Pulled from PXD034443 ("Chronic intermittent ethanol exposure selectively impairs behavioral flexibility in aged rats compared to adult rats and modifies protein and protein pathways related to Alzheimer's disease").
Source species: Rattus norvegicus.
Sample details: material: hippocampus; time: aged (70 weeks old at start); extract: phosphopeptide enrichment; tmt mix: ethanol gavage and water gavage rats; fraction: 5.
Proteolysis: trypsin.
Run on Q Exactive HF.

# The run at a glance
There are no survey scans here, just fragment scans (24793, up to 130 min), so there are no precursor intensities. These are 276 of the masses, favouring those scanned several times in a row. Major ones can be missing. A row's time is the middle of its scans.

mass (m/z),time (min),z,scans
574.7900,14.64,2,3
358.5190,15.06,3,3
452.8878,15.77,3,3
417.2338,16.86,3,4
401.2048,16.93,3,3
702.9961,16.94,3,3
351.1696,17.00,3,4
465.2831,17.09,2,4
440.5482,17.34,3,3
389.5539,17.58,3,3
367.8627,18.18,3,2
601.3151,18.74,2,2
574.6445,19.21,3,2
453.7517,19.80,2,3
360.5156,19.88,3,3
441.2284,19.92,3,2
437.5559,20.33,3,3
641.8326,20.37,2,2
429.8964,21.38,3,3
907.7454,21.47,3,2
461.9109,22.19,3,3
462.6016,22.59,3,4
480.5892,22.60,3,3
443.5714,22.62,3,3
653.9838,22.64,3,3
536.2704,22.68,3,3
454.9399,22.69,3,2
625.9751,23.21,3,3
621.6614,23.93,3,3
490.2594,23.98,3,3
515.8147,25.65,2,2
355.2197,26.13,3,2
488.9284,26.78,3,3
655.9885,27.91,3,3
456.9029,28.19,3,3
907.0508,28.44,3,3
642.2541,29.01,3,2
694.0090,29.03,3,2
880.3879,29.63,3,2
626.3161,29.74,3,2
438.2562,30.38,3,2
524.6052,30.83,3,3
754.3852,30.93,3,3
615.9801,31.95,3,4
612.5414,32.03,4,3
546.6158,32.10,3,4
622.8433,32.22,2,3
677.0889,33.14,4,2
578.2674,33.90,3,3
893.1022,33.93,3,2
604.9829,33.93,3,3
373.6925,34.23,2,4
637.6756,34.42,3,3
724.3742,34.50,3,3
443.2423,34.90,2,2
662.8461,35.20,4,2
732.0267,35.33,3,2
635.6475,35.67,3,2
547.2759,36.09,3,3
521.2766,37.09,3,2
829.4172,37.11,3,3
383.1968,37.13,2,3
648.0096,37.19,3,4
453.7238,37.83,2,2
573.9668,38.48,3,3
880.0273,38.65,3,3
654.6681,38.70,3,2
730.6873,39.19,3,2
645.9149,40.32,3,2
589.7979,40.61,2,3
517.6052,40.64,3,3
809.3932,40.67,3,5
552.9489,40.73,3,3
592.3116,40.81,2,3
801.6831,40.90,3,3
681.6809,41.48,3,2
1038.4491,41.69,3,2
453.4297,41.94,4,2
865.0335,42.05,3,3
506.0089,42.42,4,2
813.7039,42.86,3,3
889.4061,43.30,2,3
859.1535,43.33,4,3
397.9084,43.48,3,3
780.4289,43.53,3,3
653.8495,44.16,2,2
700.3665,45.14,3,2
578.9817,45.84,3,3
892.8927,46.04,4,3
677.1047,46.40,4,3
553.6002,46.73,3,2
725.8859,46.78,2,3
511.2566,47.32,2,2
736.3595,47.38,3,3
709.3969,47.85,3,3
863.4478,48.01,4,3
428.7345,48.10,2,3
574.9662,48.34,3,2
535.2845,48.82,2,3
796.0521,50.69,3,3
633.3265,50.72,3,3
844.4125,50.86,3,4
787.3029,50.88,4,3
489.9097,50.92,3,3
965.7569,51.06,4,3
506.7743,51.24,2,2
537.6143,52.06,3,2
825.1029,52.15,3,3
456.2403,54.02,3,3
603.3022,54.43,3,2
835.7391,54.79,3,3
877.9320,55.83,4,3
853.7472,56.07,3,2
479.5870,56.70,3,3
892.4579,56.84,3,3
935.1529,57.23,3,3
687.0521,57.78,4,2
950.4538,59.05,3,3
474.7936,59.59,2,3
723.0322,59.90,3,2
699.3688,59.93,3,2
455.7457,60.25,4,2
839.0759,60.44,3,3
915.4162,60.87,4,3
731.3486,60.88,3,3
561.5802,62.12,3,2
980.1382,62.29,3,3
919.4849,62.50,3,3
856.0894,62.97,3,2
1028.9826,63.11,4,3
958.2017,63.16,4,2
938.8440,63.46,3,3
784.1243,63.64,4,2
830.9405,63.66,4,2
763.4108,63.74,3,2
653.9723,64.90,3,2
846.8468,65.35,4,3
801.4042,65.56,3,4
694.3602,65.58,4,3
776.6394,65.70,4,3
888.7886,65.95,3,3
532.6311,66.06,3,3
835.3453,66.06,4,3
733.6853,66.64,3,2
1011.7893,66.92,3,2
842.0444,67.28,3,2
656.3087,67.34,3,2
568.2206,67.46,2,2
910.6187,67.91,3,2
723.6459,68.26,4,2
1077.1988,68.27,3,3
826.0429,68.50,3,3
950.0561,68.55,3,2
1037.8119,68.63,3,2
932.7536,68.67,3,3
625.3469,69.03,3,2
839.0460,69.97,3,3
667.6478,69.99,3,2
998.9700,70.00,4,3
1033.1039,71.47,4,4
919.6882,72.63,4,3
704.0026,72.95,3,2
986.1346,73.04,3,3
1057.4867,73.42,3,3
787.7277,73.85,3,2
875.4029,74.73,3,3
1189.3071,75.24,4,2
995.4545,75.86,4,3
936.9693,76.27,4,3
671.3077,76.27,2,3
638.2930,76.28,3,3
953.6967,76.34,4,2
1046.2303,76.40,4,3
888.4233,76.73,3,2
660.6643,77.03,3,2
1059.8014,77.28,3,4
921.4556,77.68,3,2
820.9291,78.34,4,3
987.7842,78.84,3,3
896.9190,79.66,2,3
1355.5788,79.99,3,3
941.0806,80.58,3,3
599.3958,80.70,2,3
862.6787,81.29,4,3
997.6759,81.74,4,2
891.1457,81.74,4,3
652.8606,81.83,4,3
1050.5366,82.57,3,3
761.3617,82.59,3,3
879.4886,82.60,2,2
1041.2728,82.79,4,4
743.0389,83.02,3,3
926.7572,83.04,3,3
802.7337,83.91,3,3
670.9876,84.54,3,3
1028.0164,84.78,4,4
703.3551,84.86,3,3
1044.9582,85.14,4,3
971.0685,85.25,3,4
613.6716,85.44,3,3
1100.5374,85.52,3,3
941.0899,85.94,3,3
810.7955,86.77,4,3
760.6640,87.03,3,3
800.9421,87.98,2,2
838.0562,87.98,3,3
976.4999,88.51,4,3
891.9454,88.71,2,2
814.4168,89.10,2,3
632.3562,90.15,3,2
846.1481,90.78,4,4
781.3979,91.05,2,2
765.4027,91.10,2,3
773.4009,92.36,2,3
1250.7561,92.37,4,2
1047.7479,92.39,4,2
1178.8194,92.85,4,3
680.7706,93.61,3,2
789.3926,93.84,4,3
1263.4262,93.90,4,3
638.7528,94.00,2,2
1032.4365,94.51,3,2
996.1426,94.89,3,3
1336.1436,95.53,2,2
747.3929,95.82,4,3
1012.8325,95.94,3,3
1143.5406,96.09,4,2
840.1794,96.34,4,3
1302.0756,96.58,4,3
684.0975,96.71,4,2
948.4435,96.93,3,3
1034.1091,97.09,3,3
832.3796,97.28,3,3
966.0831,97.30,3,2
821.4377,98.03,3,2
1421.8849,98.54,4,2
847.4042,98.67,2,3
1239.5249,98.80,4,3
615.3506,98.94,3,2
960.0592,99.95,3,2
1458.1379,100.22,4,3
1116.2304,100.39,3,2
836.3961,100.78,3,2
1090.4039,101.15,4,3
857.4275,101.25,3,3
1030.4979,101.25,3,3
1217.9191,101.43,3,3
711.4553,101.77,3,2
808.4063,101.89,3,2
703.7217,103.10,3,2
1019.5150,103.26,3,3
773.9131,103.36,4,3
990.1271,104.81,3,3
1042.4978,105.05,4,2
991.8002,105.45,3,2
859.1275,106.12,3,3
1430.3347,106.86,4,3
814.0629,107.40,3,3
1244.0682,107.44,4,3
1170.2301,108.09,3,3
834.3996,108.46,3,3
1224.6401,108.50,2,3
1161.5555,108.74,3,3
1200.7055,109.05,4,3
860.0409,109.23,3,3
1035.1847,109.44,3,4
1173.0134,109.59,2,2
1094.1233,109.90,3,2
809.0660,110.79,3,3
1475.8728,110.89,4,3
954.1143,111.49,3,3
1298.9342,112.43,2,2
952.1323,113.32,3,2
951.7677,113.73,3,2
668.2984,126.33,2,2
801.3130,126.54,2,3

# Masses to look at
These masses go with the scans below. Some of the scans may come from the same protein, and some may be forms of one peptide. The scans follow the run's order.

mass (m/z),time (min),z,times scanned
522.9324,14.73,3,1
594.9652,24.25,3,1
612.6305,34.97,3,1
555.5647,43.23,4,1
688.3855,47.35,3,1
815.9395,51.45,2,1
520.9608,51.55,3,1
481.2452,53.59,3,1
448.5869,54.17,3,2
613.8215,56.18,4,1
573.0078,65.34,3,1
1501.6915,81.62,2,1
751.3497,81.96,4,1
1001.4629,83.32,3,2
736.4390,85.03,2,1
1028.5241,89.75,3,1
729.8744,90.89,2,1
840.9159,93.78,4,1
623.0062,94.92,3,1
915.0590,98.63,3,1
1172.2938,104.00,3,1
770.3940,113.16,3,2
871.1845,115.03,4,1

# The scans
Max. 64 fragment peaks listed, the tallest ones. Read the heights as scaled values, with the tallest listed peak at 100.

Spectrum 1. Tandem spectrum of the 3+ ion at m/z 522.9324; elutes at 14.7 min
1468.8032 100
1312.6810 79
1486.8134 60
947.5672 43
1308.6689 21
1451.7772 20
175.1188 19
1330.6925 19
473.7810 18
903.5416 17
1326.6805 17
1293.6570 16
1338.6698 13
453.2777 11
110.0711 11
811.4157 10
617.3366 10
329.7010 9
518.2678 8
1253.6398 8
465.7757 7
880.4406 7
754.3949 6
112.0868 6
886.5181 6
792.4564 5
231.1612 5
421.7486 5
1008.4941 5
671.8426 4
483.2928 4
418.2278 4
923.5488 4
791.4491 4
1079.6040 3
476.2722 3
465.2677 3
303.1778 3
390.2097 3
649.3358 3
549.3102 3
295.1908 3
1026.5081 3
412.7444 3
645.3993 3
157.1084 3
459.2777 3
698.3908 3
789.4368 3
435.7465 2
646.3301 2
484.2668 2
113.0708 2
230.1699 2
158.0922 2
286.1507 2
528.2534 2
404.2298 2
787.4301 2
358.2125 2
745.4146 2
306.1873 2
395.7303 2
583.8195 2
What each peak is: H immonium (110.0711), R-NH3 immonium (112.0868), y(1)-H2O (157.1084), y(1)-NH3 (158.0922), y(1) (175.1188), b(1)^2 (231.1612), y(2)-NH3 (286.1507), b(2)^2 (295.1908), y(2) (303.1778), b(3)-H3PO4^2 (329.7010), b(4)-H3PO4^2 (358.2125), y(3) (390.2097), b(6)-H3PO4^2 (476.2722), y(4) (518.2678), b(8)-H3PO4^2 (583.8195), y(5) (617.3366), y(6) (754.3949), y(7) (811.4157), y(8)-H3PO4 (880.4406), y(9)-H3PO4 (1008.4941), b(7)-H3PO4 (1079.6040)
Match: [+304.2071]-RQS[+79.9663]GHVQSQR - 99%

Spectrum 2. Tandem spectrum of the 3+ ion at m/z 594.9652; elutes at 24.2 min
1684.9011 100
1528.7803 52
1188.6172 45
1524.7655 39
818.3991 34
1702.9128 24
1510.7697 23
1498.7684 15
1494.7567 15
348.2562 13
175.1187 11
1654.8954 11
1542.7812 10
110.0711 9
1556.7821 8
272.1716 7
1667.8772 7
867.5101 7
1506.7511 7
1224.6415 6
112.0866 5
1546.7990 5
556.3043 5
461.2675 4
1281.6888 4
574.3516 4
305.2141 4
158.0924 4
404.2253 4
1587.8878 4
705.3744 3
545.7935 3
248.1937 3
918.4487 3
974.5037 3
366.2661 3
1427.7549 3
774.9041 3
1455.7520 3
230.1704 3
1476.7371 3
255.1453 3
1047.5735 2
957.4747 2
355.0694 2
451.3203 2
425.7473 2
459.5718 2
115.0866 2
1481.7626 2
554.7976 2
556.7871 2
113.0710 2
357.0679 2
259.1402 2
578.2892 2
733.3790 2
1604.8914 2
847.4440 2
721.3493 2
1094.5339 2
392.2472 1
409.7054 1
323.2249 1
What each peak is: H immonium (110.0711), R-NH3 immonium (112.0866), y(1)-NH3 (158.0924), y(1) (175.1187), y(2)-NH3 (259.1402), whole tag (305.2141), b(1) (392.2472), y(3) (404.2253), y(7)^2 (409.7054), b(2)-H3PO4 (461.2675), b(3)-H3PO4 (574.3516), b(10)-H3PO4^2 (705.3744), y(6) (721.3493), y(7) (818.3991), b(5)-H3PO4 (867.5101), y(8)-NH3 (957.4747), y(8) (974.5037), y(9)-NH3 (1094.5339), y(10) (1224.6415), b(9)-H3PO4 (1281.6888)
Match: [+304.2071]-SS[+79.9663]LHRPSTEQTR - 90%; [+304.2071]-S[+79.9663]SLHRPSTEQTR - 5%

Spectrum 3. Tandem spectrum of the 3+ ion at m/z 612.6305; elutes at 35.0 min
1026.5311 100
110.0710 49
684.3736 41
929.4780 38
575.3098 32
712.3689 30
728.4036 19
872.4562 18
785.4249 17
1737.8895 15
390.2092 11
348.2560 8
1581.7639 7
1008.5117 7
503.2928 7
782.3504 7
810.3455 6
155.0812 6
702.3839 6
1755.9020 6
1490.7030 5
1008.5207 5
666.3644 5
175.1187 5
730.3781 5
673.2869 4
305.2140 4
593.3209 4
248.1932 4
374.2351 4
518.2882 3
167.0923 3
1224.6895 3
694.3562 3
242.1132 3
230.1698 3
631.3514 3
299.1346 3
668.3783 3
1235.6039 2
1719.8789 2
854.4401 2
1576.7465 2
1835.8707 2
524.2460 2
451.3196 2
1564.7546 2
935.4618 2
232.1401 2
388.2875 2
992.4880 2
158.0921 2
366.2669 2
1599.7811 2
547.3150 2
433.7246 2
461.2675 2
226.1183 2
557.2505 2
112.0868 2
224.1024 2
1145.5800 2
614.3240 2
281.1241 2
What each peak is: H immonium (110.0710), R-NH3 immonium (112.0868), internal PG (155.0812), y(1)-NH3 (158.0921), y(1) (175.1187), internal PGS-H2O (224.1024), internal PQ (226.1183), y(2) (232.1401), internal PGS (242.1132), internal PGSG (299.1346), whole tag (305.2140), y(4) (390.2092), b(7)-H3PO4^2 (433.7246), b(2)-H3PO4 (461.2675), y(5) (503.2928), b(3)-H3PO4 (518.2882), internal PGSGPQ (524.2460), b(4)-H3PO4 (575.3098), y(6)-NH3 (614.3240), y(6) (631.3514), b(4) (673.2869), b(5)-H3PO4 (712.3689), y(7) (728.4036), a(5) (782.3504), y(8) (785.4249), b(5) (810.3455), y(9)-H2O (854.4401), y(9) (872.4562), y(10) (929.4780), y(11)-H2O (1008.5207), y(11) (1026.5311), y(12)-H2O (1145.5800), b(11)-H3PO4 (1235.6039), precursor (1835.8707)
Match: [+304.2071]-S[+79.9663]SGGHPGSGPQLGTGR - 80%; [+304.2071]-SS[+79.9663]GGHPGSGPQLGTGR - 20%

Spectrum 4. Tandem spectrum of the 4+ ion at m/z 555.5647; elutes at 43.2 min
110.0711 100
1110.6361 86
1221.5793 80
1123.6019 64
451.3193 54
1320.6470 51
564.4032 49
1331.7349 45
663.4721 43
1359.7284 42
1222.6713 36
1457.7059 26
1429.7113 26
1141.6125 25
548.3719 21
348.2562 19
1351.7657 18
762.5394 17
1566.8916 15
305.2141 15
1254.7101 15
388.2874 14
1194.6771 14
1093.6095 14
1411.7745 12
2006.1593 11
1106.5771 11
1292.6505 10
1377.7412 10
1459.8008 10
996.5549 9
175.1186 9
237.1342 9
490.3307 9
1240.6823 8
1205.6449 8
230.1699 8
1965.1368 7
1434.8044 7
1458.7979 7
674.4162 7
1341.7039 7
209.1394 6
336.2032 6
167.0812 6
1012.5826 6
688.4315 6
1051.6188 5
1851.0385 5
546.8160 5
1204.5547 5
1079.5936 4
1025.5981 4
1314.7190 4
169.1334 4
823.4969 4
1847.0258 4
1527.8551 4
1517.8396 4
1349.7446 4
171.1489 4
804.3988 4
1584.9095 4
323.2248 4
What each peak is: H immonium (110.0711), internal VH-CO (209.1394), internal VH (237.1342), whole tag (305.2141), internal VHV (336.2032), y(1) (451.3193), y(2) (564.4032), y(3) (663.4721), y(4) (762.5394), b(4)-H3PO4 (823.4969), b(7)-H3PO4 (1123.6019), b(7)-NH3 (1204.5547), b(7) (1221.5793), b(8)-H3PO4 (1222.6713), a(8) (1292.6505), b(8) (1320.6470), b(9)-H3PO4 (1359.7284), a(9) (1429.7113), b(9) (1457.7059), b(10)-H3PO4 (1458.7979), b(10)-H3PO4 iso1 (1459.8008)
Match: [+304.2071]-RRHS[+79.9663]GQDVHVVLK[+304.2071] - 99%

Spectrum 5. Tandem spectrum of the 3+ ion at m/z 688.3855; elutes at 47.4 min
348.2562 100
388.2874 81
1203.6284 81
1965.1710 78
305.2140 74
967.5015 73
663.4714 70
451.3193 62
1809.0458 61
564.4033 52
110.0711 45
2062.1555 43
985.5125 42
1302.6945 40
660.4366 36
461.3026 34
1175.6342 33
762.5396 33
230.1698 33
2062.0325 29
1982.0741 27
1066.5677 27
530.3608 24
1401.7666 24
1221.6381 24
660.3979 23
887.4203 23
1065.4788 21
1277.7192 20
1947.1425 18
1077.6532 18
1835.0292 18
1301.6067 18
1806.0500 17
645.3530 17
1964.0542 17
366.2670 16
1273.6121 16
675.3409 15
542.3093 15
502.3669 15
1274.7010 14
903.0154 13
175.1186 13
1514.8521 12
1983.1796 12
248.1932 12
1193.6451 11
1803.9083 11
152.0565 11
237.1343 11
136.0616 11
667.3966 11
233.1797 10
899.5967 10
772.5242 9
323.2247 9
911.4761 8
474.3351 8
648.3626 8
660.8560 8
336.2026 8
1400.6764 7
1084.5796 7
Relative to scan 4, this peptide measures about 156.10 Da lighter. The peaks in common include scan 4's y(1), y(2), y(3) and y(4). Shifted by that mass: that scan's b(7) to 1065.4788 (b(6) here), b(9) to 1301.6067 (b(8) here).
What each peak is: H immonium (110.0711), whole tag (305.2140), internal VHV (336.2026), y(1) (451.3193), y(2) (564.4033), y(3) (663.4714), b(3)-H3PO4 (667.3966), y(4) (762.5396), y(5) (899.5967), b(6)-H3PO4 (967.5015), b(6) (1065.4788), b(7)-H3PO4 (1066.5677), b(8)-H3PO4 (1203.6284), a(8) (1273.6121), b(8) (1301.6067), b(9)-H3PO4 (1302.6945), b(9) (1400.6764), b(10)-H3PO4 (1401.7666), b(11)-H3PO4 (1514.8521)
Match: [+304.2071]-RHS[+79.9663]GQDVHVVLK[+304.2071] - 99%

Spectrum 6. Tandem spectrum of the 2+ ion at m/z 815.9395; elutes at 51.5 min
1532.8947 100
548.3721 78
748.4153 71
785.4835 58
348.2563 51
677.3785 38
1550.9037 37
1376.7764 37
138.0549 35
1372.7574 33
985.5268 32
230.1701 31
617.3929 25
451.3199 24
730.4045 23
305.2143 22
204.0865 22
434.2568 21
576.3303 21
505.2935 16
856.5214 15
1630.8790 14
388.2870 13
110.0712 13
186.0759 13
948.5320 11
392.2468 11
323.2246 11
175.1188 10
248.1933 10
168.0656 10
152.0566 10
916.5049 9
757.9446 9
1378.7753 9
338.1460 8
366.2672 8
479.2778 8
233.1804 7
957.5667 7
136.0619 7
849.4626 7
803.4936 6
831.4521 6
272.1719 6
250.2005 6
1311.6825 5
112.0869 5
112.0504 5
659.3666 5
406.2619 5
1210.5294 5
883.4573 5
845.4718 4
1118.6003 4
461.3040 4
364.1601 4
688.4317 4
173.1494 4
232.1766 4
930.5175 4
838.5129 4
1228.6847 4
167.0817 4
What each peak is: whole tag (305.2143), a(1) (406.2619), b(1) (434.2568), y(1) (451.3199), b(2) (505.2935), y(2) (548.3721), b(3) (576.3303), y(3)-H3PO4 (617.3929), b(4)-H2O (659.3666), b(4) (677.3785), y(4)-H3PO4 (688.4317), b(5)-H2O (730.4045), b(5) (748.4153), y(5)-H3PO4 (785.4835), b(6) (845.4718), y(6)-H3PO4 (856.5214), y(5) (883.4573), b(7) (916.5049), y(7)-H3PO4 (957.5667), b(8)-H3PO4 (985.5268)
Match: [+304.2071]-EAATAPAS[+79.9663]PK[+304.2071] - 99%

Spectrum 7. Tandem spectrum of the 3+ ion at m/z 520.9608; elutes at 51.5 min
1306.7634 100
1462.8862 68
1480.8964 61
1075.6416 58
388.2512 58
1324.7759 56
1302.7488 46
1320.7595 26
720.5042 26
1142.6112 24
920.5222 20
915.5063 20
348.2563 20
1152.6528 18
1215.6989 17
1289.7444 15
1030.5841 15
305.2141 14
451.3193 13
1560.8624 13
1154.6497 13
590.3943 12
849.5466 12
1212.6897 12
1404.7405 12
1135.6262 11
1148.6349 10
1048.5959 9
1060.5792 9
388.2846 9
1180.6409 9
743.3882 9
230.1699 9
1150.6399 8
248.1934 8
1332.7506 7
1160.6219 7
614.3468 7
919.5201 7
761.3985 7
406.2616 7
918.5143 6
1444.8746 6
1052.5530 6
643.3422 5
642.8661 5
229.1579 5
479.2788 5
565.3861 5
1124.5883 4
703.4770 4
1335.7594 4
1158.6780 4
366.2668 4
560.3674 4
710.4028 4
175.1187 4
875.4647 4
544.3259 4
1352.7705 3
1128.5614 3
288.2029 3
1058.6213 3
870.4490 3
What each peak is: whole tag (305.2141), y(1) (451.3193), y(2)-NH3 (590.3943), b(3)-H3PO4 (614.3468), y(3)-NH3 (703.4770), y(3) (720.5042), b(4)-H3PO4 (743.3882), y(4) (849.5466), y(6)-NH3 (1058.6213), y(6) (1075.6416), precursor (1560.8624)
Match: [+304.2071]-T[+79.9663]PEEIRK[+304.2071] - 60%; [+304.2071]-T[+79.9663]PEELRK[+304.2071] - 30%

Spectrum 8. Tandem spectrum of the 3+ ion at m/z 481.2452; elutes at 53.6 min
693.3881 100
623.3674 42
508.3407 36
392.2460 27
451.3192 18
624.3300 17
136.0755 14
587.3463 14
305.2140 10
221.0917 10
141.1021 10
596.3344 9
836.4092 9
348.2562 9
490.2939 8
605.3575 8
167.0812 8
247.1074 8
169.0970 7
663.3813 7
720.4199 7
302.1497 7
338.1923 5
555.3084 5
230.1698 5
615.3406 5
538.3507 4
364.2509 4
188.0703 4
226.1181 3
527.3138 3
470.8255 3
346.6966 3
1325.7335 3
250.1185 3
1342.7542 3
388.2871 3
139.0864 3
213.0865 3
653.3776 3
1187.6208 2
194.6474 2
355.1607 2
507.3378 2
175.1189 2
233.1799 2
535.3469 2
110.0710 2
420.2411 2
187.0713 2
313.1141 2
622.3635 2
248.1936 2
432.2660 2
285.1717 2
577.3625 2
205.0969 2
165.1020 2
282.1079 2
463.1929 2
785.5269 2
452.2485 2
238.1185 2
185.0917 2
What each peak is: Y immonium (136.0755), whole tag (305.2140), a(1) (364.2509), b(1) (392.2460), y(1) (451.3192), y(2) (508.3407), a(2) (527.3138), b(2) (555.3084), y(3)-H2O (605.3575), y(3) (623.3674), b(3)-H3PO4 (624.3300), y(4) (720.4199), b(5)-H3PO4 (836.4092)
Match: [+304.2071]-SYS[+79.9663]PDGK[+304.2071] - 99%

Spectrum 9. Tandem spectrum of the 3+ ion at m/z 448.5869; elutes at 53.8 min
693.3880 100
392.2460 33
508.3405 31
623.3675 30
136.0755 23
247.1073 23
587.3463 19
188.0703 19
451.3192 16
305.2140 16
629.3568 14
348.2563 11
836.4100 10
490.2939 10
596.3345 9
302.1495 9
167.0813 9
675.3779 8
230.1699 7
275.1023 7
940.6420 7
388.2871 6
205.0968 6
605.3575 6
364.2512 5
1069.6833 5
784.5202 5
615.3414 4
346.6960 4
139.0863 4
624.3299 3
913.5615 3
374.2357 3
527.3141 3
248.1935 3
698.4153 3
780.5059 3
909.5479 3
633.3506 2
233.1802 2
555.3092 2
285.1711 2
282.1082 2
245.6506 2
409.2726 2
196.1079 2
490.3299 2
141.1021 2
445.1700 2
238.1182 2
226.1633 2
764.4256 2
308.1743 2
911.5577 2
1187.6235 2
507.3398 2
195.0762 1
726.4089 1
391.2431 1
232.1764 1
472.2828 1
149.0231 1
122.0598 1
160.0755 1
Compared with scan 8, the neutral mass is about 97.97 Da lighter. Recurring here: that scan's b(1), b(2), y(1), y(2) and y(3).
What each peak is: Y immonium (136.0755), y(1)^2 (226.1633), internal S[-18.0106]PD (282.1082), whole tag (305.2140), a(1) (364.2512), b(1) (392.2460), internal YS[-18.0106]PD (445.1700), y(1) (451.3192), y(2)-H2O (490.3299), y(2) (508.3405), a(2) (527.3141), b(2) (555.3092), a(3) (596.3345), y(3)-H2O (605.3575), y(3) (623.3675), b(3) (624.3299), b(5) (836.4100)
Match: [+304.2071]-SYS[-18.0106]PDGK[+304.2071] - 70%; [+304.2071]-SYSPD[-18.0106]GK[+304.2071] - 20%

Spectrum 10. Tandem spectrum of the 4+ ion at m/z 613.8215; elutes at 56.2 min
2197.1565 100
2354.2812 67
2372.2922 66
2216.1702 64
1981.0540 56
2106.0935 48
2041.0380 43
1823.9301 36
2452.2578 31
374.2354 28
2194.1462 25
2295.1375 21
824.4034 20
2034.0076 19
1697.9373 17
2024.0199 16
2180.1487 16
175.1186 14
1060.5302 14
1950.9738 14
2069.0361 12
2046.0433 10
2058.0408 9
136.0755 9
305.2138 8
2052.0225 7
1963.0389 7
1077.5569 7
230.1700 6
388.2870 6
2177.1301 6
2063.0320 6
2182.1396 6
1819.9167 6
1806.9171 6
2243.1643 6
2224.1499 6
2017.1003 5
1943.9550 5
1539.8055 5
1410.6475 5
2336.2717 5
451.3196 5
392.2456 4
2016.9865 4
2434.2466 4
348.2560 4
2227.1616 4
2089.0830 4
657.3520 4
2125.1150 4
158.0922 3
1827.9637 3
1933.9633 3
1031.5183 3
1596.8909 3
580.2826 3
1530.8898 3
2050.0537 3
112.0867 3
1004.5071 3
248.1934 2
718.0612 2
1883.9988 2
What each peak is: R-NH3 immonium (112.0867), Y immonium (136.0755), y(1)-NH3 (158.0922), y(1) (175.1186), whole tag (305.2138), y(6) (580.2826), b(4)-H3PO4 (657.3520), y(8) (824.4034), y(10)-NH3 (1060.5302), y(10) (1077.5569), b(9)-H3PO4 (1530.8898), y(12) (1596.8909), y(13) (1697.9373), y(15) (1883.9988), y(16)-H2O (1963.0389), y(16) (1981.0540), b(15)-H3PO4 (2017.1003), b(14)-NH3 (2041.0380), precursor (2452.2578)
Match: [+304.2071]-S[+79.9663]PGETSK[+304.2071]PRPFAGGGYR - 99%

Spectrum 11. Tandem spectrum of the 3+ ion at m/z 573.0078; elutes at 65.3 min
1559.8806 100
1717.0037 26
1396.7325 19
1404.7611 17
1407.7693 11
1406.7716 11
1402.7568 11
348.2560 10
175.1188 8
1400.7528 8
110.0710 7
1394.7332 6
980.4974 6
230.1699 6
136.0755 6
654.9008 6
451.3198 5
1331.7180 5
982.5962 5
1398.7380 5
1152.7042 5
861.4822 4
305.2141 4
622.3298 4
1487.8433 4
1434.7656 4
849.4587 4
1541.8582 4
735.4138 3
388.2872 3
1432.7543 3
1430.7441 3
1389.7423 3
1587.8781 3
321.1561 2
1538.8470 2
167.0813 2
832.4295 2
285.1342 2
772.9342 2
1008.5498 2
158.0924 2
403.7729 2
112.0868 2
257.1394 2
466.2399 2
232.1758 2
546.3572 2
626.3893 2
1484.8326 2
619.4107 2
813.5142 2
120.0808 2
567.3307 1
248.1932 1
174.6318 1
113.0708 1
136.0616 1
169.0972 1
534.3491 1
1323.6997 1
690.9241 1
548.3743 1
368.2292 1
What each peak is: R-NH3 immonium (112.0868), Y immonium (136.0755), y(1)-NH3 (158.0924), y(1) (175.1188), whole tag (305.2141), y(2)-NH3 (321.1561), y(4) (466.2399), precursor-NH3^3 (567.3307), y(6) (622.3298), b(6)^2 (626.3893), b(7)^2 (654.9008), y(7) (735.4138), y(8)-NH3 (832.4295), y(8) (849.4587), y(9) (980.4974), b(3) (982.5962), b(5) (1152.7042), precursor (1717.0037)
Match: [+304.2071]-K[+304.2071]MNLGVGAYR - 99%

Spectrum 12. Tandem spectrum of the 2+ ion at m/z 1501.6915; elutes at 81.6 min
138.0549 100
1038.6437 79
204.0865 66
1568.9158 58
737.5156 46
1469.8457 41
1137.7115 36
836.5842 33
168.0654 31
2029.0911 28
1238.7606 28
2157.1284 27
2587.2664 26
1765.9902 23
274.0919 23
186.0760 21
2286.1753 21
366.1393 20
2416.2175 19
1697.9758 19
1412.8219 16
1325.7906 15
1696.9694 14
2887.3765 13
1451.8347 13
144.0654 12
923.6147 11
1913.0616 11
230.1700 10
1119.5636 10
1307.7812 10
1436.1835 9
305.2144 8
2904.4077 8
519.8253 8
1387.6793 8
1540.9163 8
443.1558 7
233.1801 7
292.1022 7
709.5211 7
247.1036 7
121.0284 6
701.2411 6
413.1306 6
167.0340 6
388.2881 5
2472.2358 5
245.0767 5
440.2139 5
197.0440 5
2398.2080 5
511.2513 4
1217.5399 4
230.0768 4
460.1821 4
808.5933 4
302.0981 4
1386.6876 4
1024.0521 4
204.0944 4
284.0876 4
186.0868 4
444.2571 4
What each peak is: internal AN (186.0868), y(2)-NH3 (230.0768), internal DE (245.0767), y(2) (247.1036), internal EGD-H2O (284.0876), internal EGD (302.0981), whole tag (305.2144), a(1) (709.5211), b(1) (737.5156), a(2) (808.5933), b(2) (836.5842), b(3) (923.6147), b(4) (1038.6437), b(5) (1137.7115), b(6) (1238.7606), b(7)-H2O (1307.7812), b(7) (1325.7906), b(21)-H3PO4^2 (1386.6876), b(8) (1412.8219), b(9)-H2O (1451.8347), b(9) (1469.8457), a(10) (1540.9163), b(10) (1568.9158), b(11) (1696.9694), b(11) iso1 (1697.9758), b(12)-H3PO4 (1765.9902), b(13)-H3PO4 (1913.0616), b(15)-H3PO4 (2157.1284), b(16)-H3PO4 (2286.1753), b(18)-H3PO4 (2472.2358), b(19)-H3PO4 (2587.2664)
Match: [+304.2071]-K[+304.2071]VSDVTSSGVQS[+79.9663]FDEEEGDANN - 99%

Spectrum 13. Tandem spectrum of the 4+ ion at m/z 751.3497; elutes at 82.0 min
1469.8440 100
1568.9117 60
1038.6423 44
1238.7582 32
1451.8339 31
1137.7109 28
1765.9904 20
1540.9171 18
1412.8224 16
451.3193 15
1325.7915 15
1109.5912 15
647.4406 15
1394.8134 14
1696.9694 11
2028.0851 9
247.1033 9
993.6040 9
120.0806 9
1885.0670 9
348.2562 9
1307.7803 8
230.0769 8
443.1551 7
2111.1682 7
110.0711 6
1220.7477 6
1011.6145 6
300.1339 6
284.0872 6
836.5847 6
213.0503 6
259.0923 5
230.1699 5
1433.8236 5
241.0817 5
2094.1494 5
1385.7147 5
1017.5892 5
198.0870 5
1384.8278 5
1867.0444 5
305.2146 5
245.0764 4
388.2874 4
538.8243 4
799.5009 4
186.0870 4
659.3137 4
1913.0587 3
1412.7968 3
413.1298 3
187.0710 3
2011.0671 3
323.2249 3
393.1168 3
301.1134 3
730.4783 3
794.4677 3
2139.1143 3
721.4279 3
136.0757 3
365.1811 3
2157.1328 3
Same neutral mass as scan 12, at another charge and at about the same time. Recurring here: scan 12's b(5), b(6), b(7), b(8), b(9), b(10), b(11) and y(2).
What each peak is: F immonium (120.0806), internal AN (186.0870), internal EG (187.0710), y(2)-NH3 (230.0769), internal EE-H2O (241.0817), internal DE (245.0764), y(2) (247.1033), internal EE (259.0923), y(3)-NH3 (301.1134), whole tag (305.2146), b(2) (836.5847), b(4) (1038.6423), b(5) (1137.7109), b(6)-H2O (1220.7477), b(6) (1238.7582), b(7)-H2O (1307.7803), b(7) (1325.7915), a(8) (1384.8278), b(8)-H2O (1394.8134), b(8) (1412.8224), b(9)-H2O (1451.8339), b(9) (1469.8440), a(10) (1540.9171), b(10) (1568.9117), b(11) (1696.9694), b(12)-H3PO4 (1765.9904), b(13)-H3PO4 (1913.0587), b(14)-H3PO4 (2028.0851), b(15)-H3PO4 (2157.1328)
Match: [+304.2071]-K[+304.2071]VSDVTSSGVQS[+79.9663]FDEEEGDANN - 99%

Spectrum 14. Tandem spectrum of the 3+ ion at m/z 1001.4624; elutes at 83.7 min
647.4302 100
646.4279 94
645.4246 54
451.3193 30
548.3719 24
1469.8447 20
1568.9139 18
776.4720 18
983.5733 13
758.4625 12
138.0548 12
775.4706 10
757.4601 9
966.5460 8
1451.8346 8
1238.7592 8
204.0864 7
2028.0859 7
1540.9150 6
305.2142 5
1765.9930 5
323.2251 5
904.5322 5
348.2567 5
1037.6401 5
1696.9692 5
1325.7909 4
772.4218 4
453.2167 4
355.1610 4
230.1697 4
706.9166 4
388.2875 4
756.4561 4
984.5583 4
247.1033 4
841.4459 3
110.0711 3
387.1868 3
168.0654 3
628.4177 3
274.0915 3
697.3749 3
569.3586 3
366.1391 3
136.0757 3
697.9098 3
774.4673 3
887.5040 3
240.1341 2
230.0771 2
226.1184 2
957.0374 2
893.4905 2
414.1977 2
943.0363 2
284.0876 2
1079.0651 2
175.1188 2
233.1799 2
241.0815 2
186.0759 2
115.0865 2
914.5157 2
Same neutral mass as scan 12, in a different charge state, but 2 min later. Recurring here: that scan's b(6), b(7), b(9), b(10), b(11) and y(2).
What each peak is: y(2)-NH3 (230.0771), y(2) (247.1033), whole tag (305.2142), b(5)^2 (569.3586), b(8)-H2O^2 (697.9098), b(8)^2 (706.9166), b(13)-H3PO4^2 (957.0374), b(15)-H3PO4^2 (1079.0651), b(6) (1238.7592), b(7) (1325.7909), b(9)-H2O (1451.8346), b(9) (1469.8447), a(10) (1540.9150), b(10) (1568.9139), b(11) (1696.9692), b(12)-H3PO4 (1765.9930), b(14)-H3PO4 (2028.0859)
Match: [+304.2071]-K[+304.2071]VSDVTSSGVQS[+79.9663]FDEEEGDANN - 99%

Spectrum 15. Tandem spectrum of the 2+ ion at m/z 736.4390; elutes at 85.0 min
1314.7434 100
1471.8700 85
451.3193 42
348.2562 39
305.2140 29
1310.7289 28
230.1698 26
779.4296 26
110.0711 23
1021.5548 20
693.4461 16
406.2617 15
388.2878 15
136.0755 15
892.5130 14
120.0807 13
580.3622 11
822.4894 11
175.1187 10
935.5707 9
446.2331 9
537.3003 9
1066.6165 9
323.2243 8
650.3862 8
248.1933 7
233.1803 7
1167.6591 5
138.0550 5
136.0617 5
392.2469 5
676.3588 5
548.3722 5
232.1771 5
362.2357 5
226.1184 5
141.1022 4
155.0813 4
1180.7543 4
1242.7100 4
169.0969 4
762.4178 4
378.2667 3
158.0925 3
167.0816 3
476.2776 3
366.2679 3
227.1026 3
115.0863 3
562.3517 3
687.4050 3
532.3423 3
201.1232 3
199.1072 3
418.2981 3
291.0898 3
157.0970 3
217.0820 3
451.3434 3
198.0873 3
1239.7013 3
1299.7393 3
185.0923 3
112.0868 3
What each peak is: whole tag (305.2140), a(1) (378.2667), b(1) (406.2617), y(1) (451.3193), b(2) (537.3003), y(2)-H2O (562.3517), y(2) (580.3622), b(3) (650.3862), y(3) (693.4461), b(4) (779.4296), y(4) (822.4894), b(5) (892.5130), y(5) (935.5707), b(6) (1021.5548), y(6) (1066.6165), precursor (1471.8700)
Match: [+304.2071]-TMLELEK[+304.2071] - 99%

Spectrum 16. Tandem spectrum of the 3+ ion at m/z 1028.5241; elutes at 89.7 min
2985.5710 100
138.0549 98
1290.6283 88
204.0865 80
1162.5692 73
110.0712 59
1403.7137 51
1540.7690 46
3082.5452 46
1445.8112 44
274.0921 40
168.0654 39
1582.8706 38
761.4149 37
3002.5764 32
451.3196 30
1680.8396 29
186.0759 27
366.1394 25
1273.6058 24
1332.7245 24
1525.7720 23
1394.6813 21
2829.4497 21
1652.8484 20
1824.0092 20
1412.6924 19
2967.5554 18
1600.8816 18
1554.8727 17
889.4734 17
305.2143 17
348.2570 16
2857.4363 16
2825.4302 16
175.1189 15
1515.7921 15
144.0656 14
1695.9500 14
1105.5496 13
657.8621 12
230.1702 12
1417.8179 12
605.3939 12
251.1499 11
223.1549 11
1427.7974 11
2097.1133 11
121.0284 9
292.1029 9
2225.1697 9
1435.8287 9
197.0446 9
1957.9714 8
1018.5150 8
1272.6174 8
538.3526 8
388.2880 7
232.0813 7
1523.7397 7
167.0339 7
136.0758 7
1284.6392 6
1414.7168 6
What each peak is: H immonium (110.0712), y(1) (175.1189), internal IH-CO (223.1549), internal IH (251.1499), whole tag (305.2143), y(7) (761.4149), y(8) (889.4734), y(9) (1018.5150), y(10) (1105.5496), y(11) (1162.5692), y(12)-H2O (1272.6174), y(12)-NH3 (1273.6058), y(23)-H3PO4^2 (1284.6392), y(12) (1290.6283), b(9)-H3PO4 (1332.7245), y(13) (1403.7137), b(9)-H2O (1412.6924), b(10)-H3PO4 (1445.8112), y(14)-NH3 (1523.7397), b(10)-H2O (1525.7720), y(14) (1540.7690), b(11)-H3PO4 (1582.8706), a(11) (1652.8484), b(11) (1680.8396), b(12)-H3PO4 (1695.9500), b(13)-H3PO4 (1824.0092), b(16)-H3PO4 (2097.1133), b(17)-H3PO4 (2225.1697)
Match: [+304.2071]-LRS[+79.9663]MQELSTIHIQGSEQPSLTTSR - 85%; anything else - 15%

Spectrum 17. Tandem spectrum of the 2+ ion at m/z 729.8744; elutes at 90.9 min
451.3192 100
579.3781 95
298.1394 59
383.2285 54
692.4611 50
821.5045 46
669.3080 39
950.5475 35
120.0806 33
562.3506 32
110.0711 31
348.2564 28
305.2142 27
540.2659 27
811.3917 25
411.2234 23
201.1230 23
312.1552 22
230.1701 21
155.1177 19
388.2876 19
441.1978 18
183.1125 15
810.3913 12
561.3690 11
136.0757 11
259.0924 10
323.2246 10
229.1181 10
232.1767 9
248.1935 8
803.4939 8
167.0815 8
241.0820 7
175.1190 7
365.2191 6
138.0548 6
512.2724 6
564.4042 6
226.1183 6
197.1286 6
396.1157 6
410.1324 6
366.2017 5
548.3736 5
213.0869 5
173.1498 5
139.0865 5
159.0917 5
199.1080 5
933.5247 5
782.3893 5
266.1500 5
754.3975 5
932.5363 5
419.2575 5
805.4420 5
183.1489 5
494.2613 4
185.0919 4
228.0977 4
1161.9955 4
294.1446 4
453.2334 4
What each peak is: -
Match: not identified

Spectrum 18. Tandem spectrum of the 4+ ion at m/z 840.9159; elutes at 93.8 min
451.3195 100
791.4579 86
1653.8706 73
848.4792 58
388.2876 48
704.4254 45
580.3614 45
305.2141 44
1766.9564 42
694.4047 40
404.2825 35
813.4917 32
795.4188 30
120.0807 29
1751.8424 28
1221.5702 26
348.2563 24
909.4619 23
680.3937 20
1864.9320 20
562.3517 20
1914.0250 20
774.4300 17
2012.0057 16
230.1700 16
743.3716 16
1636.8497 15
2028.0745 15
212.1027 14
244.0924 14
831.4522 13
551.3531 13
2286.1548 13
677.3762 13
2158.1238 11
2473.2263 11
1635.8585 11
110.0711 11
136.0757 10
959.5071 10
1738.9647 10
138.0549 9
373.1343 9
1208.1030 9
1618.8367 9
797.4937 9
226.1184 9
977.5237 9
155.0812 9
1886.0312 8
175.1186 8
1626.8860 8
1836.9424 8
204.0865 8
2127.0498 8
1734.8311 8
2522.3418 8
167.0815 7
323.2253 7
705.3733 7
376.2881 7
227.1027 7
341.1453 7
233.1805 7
What each peak is: F immonium (120.0807), internal GP (155.0812), internal PN (212.1027), internal NE (244.0924), whole tag (305.2141), internal PNE (341.1453), internal NEE (373.1343), a(1) (376.2881), b(1) (404.2825), y(1) (451.3195), b(2) (551.3531), y(2)-H2O (562.3517), y(2) (580.3614), y(3)-NH3 (677.3762), b(3) (680.3937), y(3) (694.4047), y(4)-NH3 (774.4300), y(4) (791.4579), b(4) (795.4188), y(5)-NH3 (831.4522), y(5) (848.4792), b(5) (909.4619), y(6)-H2O (959.5071), y(6) (977.5237), b(15)-H3PO4^2 (1208.1030), b(8)-H3PO4 (1221.5702), b(9)-H3PO4 (1653.8706), b(9)-NH3 (1734.8311), b(9) (1751.8424), b(10)-H3PO4 (1766.9564), a(10) (1836.9424), b(10) (1864.9320), b(11)-H3PO4 (1914.0250), b(11) (2012.0057), b(12)-H3PO4 (2028.0745), b(14)-H3PO4 (2286.1548)
Match: [+304.2071]-VFEDNS[+79.9663]NEK[+304.2071]LFNEEEGPNEK[+304.2071] - 99%

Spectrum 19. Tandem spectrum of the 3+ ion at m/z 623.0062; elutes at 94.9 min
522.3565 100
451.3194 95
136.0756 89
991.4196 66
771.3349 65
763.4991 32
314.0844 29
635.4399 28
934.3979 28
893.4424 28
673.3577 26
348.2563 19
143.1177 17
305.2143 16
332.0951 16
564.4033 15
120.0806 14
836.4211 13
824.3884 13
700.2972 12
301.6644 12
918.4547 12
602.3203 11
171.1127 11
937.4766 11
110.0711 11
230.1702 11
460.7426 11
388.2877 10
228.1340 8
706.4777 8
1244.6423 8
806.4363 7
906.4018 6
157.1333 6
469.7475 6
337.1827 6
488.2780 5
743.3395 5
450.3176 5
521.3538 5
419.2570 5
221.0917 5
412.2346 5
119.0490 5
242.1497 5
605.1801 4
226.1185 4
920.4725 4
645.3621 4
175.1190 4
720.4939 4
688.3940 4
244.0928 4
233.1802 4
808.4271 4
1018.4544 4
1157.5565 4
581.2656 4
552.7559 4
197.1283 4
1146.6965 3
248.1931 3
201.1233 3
What each peak is: Y immonium (136.0756), internal GI-CO (143.1177), internal GI (171.1127), internal YG (221.0917), internal GIG (228.1340), internal IGA (242.1497), whole tag (305.2143), b(1) (419.2570), y(1) (451.3194), b(2)-H3PO4 (488.2780), y(2) (522.3565), b(3)-H3PO4 (602.3203), y(3) (635.4399), b(4)-H3PO4 (673.3577), b(3) (700.2972), y(4) (706.4777), a(4) (743.3395), y(5) (763.4991), b(4) (771.3349), b(5)-H3PO4 (836.4211), b(6)-H3PO4 (893.4424), a(5) (906.4018), b(5) (934.3979), b(6) (991.4196)
Match: [+304.2071]-NS[+79.9663]NAYGIGALAK[+304.2071] - 99%

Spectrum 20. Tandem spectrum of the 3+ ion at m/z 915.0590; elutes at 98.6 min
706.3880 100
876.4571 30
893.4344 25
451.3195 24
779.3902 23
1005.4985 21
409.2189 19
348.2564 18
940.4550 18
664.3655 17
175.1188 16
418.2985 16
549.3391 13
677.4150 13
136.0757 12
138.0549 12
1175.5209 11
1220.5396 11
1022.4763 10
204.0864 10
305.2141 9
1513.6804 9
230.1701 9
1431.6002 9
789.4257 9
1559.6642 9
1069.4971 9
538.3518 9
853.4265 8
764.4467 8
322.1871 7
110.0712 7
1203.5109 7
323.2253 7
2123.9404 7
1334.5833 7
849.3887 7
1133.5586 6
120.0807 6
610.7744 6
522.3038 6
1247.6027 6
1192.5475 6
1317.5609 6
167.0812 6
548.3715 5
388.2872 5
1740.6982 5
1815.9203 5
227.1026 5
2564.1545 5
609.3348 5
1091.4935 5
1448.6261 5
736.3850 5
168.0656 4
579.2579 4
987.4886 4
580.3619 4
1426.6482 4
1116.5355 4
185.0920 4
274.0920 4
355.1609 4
What each peak is: F immonium (120.0807), internal PS-H2O (167.0812), y(1) (175.1188), internal PS (185.0920), whole tag (305.2141), y(2) (322.1871), y(3) (409.2189), b(1) (418.2985), y(4) (522.3038), b(2) (549.3391), y(5) (609.3348), b(3) (664.3655), y(6) (706.3880), b(4) (779.3902), y(7)-CH4SO (789.4257), y(7) (853.4265), y(8)-CH4SO (876.4571), b(5) (893.4344), y(8) (940.4550), y(9)-CH4SO (1005.4985), b(6) (1022.4763), y(9) (1069.4971), b(7)-H3PO4 (1091.4935), y(10)-CH4SO (1133.5586), b(8)-H3PO4 (1220.5396), y(11)-CH4SO (1247.6027), b(9)-H3PO4 (1334.5833), b(10)-H3PO4 (1448.6261)
Match: [+304.2071]-LMDDNES[+79.9663]ENNQESM[+15.9949]PSLSFR - 99%

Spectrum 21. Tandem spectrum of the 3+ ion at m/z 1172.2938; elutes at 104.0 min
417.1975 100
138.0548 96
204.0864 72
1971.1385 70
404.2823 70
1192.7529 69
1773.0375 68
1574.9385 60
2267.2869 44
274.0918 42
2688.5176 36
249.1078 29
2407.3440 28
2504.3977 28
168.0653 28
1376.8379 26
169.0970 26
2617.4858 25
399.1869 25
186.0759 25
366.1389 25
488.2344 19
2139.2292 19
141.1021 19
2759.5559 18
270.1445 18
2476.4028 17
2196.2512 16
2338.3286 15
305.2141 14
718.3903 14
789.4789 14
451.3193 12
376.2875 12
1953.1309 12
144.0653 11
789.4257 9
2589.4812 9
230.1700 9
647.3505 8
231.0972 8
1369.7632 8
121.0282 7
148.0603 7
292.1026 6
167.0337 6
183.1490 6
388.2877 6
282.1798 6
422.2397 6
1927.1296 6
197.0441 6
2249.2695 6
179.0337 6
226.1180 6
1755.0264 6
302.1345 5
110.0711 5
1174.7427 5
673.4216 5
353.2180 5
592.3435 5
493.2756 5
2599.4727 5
What each peak is: internal PA-CO (141.1021), y(1) (148.0603), internal PA (169.0970), internal PAG (226.1180), y(2)-H2O (231.0972), y(2) (249.1078), internal PAT (270.1445), internal PLA (282.1798), y(3)-H2O (302.1345), whole tag (305.2141), internal PLAA (353.2180), a(1) (376.2875), y(4)-H2O (399.1869), b(1) (404.2823), y(4) (417.1975), y(5) (488.2344), b(4) (673.4216), internal PATSK[+304.2071] (789.4789), b(6)-H2O (1174.7427), b(6) (1192.7529), b(8) (1376.8379), b(10) (1574.9385), b(12)-H2O (1755.0264), b(12) (1773.0375), b(14)-H2O (1953.1309), b(14) (1971.1385), b(16) (2139.2292), b(17) (2196.2512), b(18)-H2O (2249.2695), b(18) (2267.2869), b(19) (2338.3286), b(20)-H3PO4 (2407.3440), b(21)-H3PO4 (2504.3977), b(22)-H3PO4 (2617.4858), b(23)-H3PO4 (2688.5176), b(24)-H3PO4 (2759.5559)
Match: [+304.2071]-VPATSK[+304.2071]PSPTPTPTPAGAAS[+79.9663]PLAAVAAPATE - 99%

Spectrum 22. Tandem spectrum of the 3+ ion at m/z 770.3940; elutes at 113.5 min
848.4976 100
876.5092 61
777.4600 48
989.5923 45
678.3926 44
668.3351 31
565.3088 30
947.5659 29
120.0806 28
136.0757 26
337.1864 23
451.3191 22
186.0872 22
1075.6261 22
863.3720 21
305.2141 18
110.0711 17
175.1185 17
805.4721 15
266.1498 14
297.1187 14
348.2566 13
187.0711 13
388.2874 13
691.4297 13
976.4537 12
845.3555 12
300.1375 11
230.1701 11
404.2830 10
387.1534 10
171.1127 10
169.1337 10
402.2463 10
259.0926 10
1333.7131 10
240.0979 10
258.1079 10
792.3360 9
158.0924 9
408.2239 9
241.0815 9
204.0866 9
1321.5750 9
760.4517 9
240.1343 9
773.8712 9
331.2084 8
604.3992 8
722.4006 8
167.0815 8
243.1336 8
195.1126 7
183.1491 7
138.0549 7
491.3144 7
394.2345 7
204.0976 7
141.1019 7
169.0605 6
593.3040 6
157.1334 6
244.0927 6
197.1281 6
What each peak is: y(2)-H2O (186.0872), y(2)-NH3 (187.0711), y(2) (204.0976), internal PAA (240.1343), y(3)-NH3 (244.0927), internal PPA (266.1498), whole tag (305.2141), internal PPAA (337.1864), b(1) (404.2830), internal PPAAA (408.2239), b(2) (491.3144), b(3) (604.3992), y(8) (668.3351), b(4) (691.4297), b(5) (805.4721), b(6) (876.5092), b(7) (989.5923)
Match: [+304.2071]-VSLSNALSS[+79.9663]PTSLPPAAAGQG - 75%; [+304.2071]-VSLSNALSSPTS[+79.9663]LPPAAAGQG - 5%; [+304.2071]-VSLSNALS[+79.9663]SPTSLPPAAAGQG - 5%; anything else - 15%

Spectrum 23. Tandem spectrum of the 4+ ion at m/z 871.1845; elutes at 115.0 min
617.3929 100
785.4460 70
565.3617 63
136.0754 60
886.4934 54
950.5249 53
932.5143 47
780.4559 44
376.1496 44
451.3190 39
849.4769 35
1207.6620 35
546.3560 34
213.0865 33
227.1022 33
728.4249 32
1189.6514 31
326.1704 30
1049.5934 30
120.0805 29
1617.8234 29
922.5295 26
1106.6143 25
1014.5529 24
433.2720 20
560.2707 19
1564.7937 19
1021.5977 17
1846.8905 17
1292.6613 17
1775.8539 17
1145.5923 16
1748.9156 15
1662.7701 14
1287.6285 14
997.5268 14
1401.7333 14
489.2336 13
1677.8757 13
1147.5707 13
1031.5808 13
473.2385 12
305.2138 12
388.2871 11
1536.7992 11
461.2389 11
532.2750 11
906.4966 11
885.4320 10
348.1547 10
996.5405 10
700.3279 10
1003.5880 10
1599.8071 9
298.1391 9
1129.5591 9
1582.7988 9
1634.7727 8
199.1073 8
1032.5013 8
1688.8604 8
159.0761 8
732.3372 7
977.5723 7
What each peak is: F immonium (120.0805), Y immonium (136.0754), internal GT (159.0761), internal TP (199.1073), internal PD (213.0865), internal PE (227.1022), internal APE (298.1391), whole tag (305.2138), internal PEV (326.1704), internal PDY (376.1496), b(1) (433.2720), y(1) (451.3190), internal PEVF (473.2385), internal PDYI (489.2336), b(2) (546.3560), internal PDYIA (560.2707), y(2) (565.3617), b(3) (617.3929), y(3) (728.4249), internal PEVFMQ (732.3372), b(4) (780.4559), y(4) (785.4460), b(5)-H3PO4 (849.4769), y(5) (886.4934), b(6)-H3PO4 (950.5249), y(6)-H2O (996.5405), y(6)-NH3 (997.5268), y(6) (1014.5529), b(7)-H3PO4 (1049.5934), b(8)-H3PO4 (1106.6143), b(7)-H2O (1129.5591), y(7) (1145.5923), b(7) (1147.5707), b(9)-H3PO4 (1207.6620), b(9)-H2O (1287.6285), y(8) (1292.6613), b(12)-H3PO4 (1582.7988), y(11)-H2O (1599.8071), y(11) (1617.8234), b(12)-H2O (1662.7701), y(12) (1688.8604), b(13)-H2O (1775.8539), b(14)-H2O (1846.8905)
Match: [+304.2071]-QLAYS[+79.9663]TVGTPDYIAPEVFMQTGYNK[+304.2071] - 98%

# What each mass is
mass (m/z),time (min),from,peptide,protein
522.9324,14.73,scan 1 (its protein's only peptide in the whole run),[+304.2071]-RQS[+79.9663]GHVQSQR,Stom (rests on one peptide)
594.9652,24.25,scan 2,[+304.2071]-SS[+79.9663]LHRPSTEQTR (site uncertain),Fam131b
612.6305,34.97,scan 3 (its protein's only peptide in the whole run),[+304.2071]-S[+79.9663]SGGHPGSGPQLGTGR (site uncertain),Gipc1 (rests on one peptide)
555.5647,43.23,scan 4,[+304.2071]-RRHS[+79.9663]GQDVHVVLK[+304.2071],Nsfl1c
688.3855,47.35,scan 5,[+304.2071]-RHS[+79.9663]GQDVHVVLK[+304.2071],Nsfl1c
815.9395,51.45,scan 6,[+304.2071]-EAATAPAS[+79.9663]PK[+304.2071],Ncam1
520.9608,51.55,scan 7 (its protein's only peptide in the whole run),[+304.2071]-T[+79.9663]PEEIRK[+304.2071] (I or L uncertain),Skp1 (rests on one peptide)
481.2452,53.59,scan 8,[+304.2071]-SYS[+79.9663]PDGK[+304.2071],Matr3
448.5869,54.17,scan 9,[+304.2071]-SYS[-18.0106]PDGK[+304.2071] (site uncertain),Matr3
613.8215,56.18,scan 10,[+304.2071]-S[+79.9663]PGETSK[+304.2071]PRPFAGGGYR,Nsfl1c
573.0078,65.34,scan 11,[+304.2071]-K[+304.2071]MNLGVGAYR,Got2
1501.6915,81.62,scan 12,[+304.2071]-K[+304.2071]VSDVTSSGVQS[+79.9663]FDEEEGDANN,Fam131b
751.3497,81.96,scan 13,[+304.2071]-K[+304.2071]VSDVTSSGVQS[+79.9663]FDEEEGDANN,Fam131b
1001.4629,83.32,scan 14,[+304.2071]-K[+304.2071]VSDVTSSGVQS[+79.9663]FDEEEGDANN,Fam131b
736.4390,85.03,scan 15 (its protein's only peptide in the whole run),[+304.2071]-TMLELEK[+304.2071],Scrn1 (rests on one peptide)
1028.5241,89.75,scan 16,[+304.2071]-LRS[+79.9663]MQELSTIHIQGSEQPSLTTSR,Kcnd3
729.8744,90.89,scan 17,unassigned,-
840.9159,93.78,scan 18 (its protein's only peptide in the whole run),[+304.2071]-VFEDNS[+79.9663]NEK[+304.2071]LFNEEEGPNEK[+304.2071],Htatsf1 (rests on one peptide)
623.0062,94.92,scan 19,[+304.2071]-NS[+79.9663]NAYGIGALAK[+304.2071],Fam131b
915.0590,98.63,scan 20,[+304.2071]-LMDDNES[+79.9663]ENNQESM[+15.9949]PSLSFR,Kcnd3
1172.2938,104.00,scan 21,[+304.2071]-VPATSK[+304.2071]PSPTPTPTPAGAAS[+79.9663]PLAAVAAPATE,Ncam1
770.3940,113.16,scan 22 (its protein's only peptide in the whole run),[+304.2071]-VSLSNALSS[+79.9663]PTSLPPAAAGQG (site uncertain),Atp2b2 (or a close relative) (rests on one peptide)
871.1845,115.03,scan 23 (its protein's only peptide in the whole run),[+304.2071]-QLAYS[+79.9663]TVGTPDYIAPEVFMQTGYNK[+304.2071],Stk38l (rests on one peptide)

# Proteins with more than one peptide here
- Scans 2, 12, 13, 14 and 19: 3 peptides of Protein FAM131B (Fam131b, Q568Z1). These scans cover residues 10-21, 46-57 and 311-332 of its 332 residues.
- Scans 4, 5 and 10: 3 peptides of NSFL1 cofactor p47 (Nsfl1c, O35987). These scans cover residues 140-156 and 173-185 of its 370 residues.
- Scans 6 and 21: 2 peptides of Neural cell adhesion molecule 1 (Ncam1, A0A8I6ACD2). These scans cover residues 940-970 and 999-1008 of its 1119 residues.
- Scans 16 and 20: 2 peptides of A-type voltage-gated potassium channel KCND3 (Kcnd3, Q62897). These scans cover residues 147-166 and 567-590 of its 655 residues.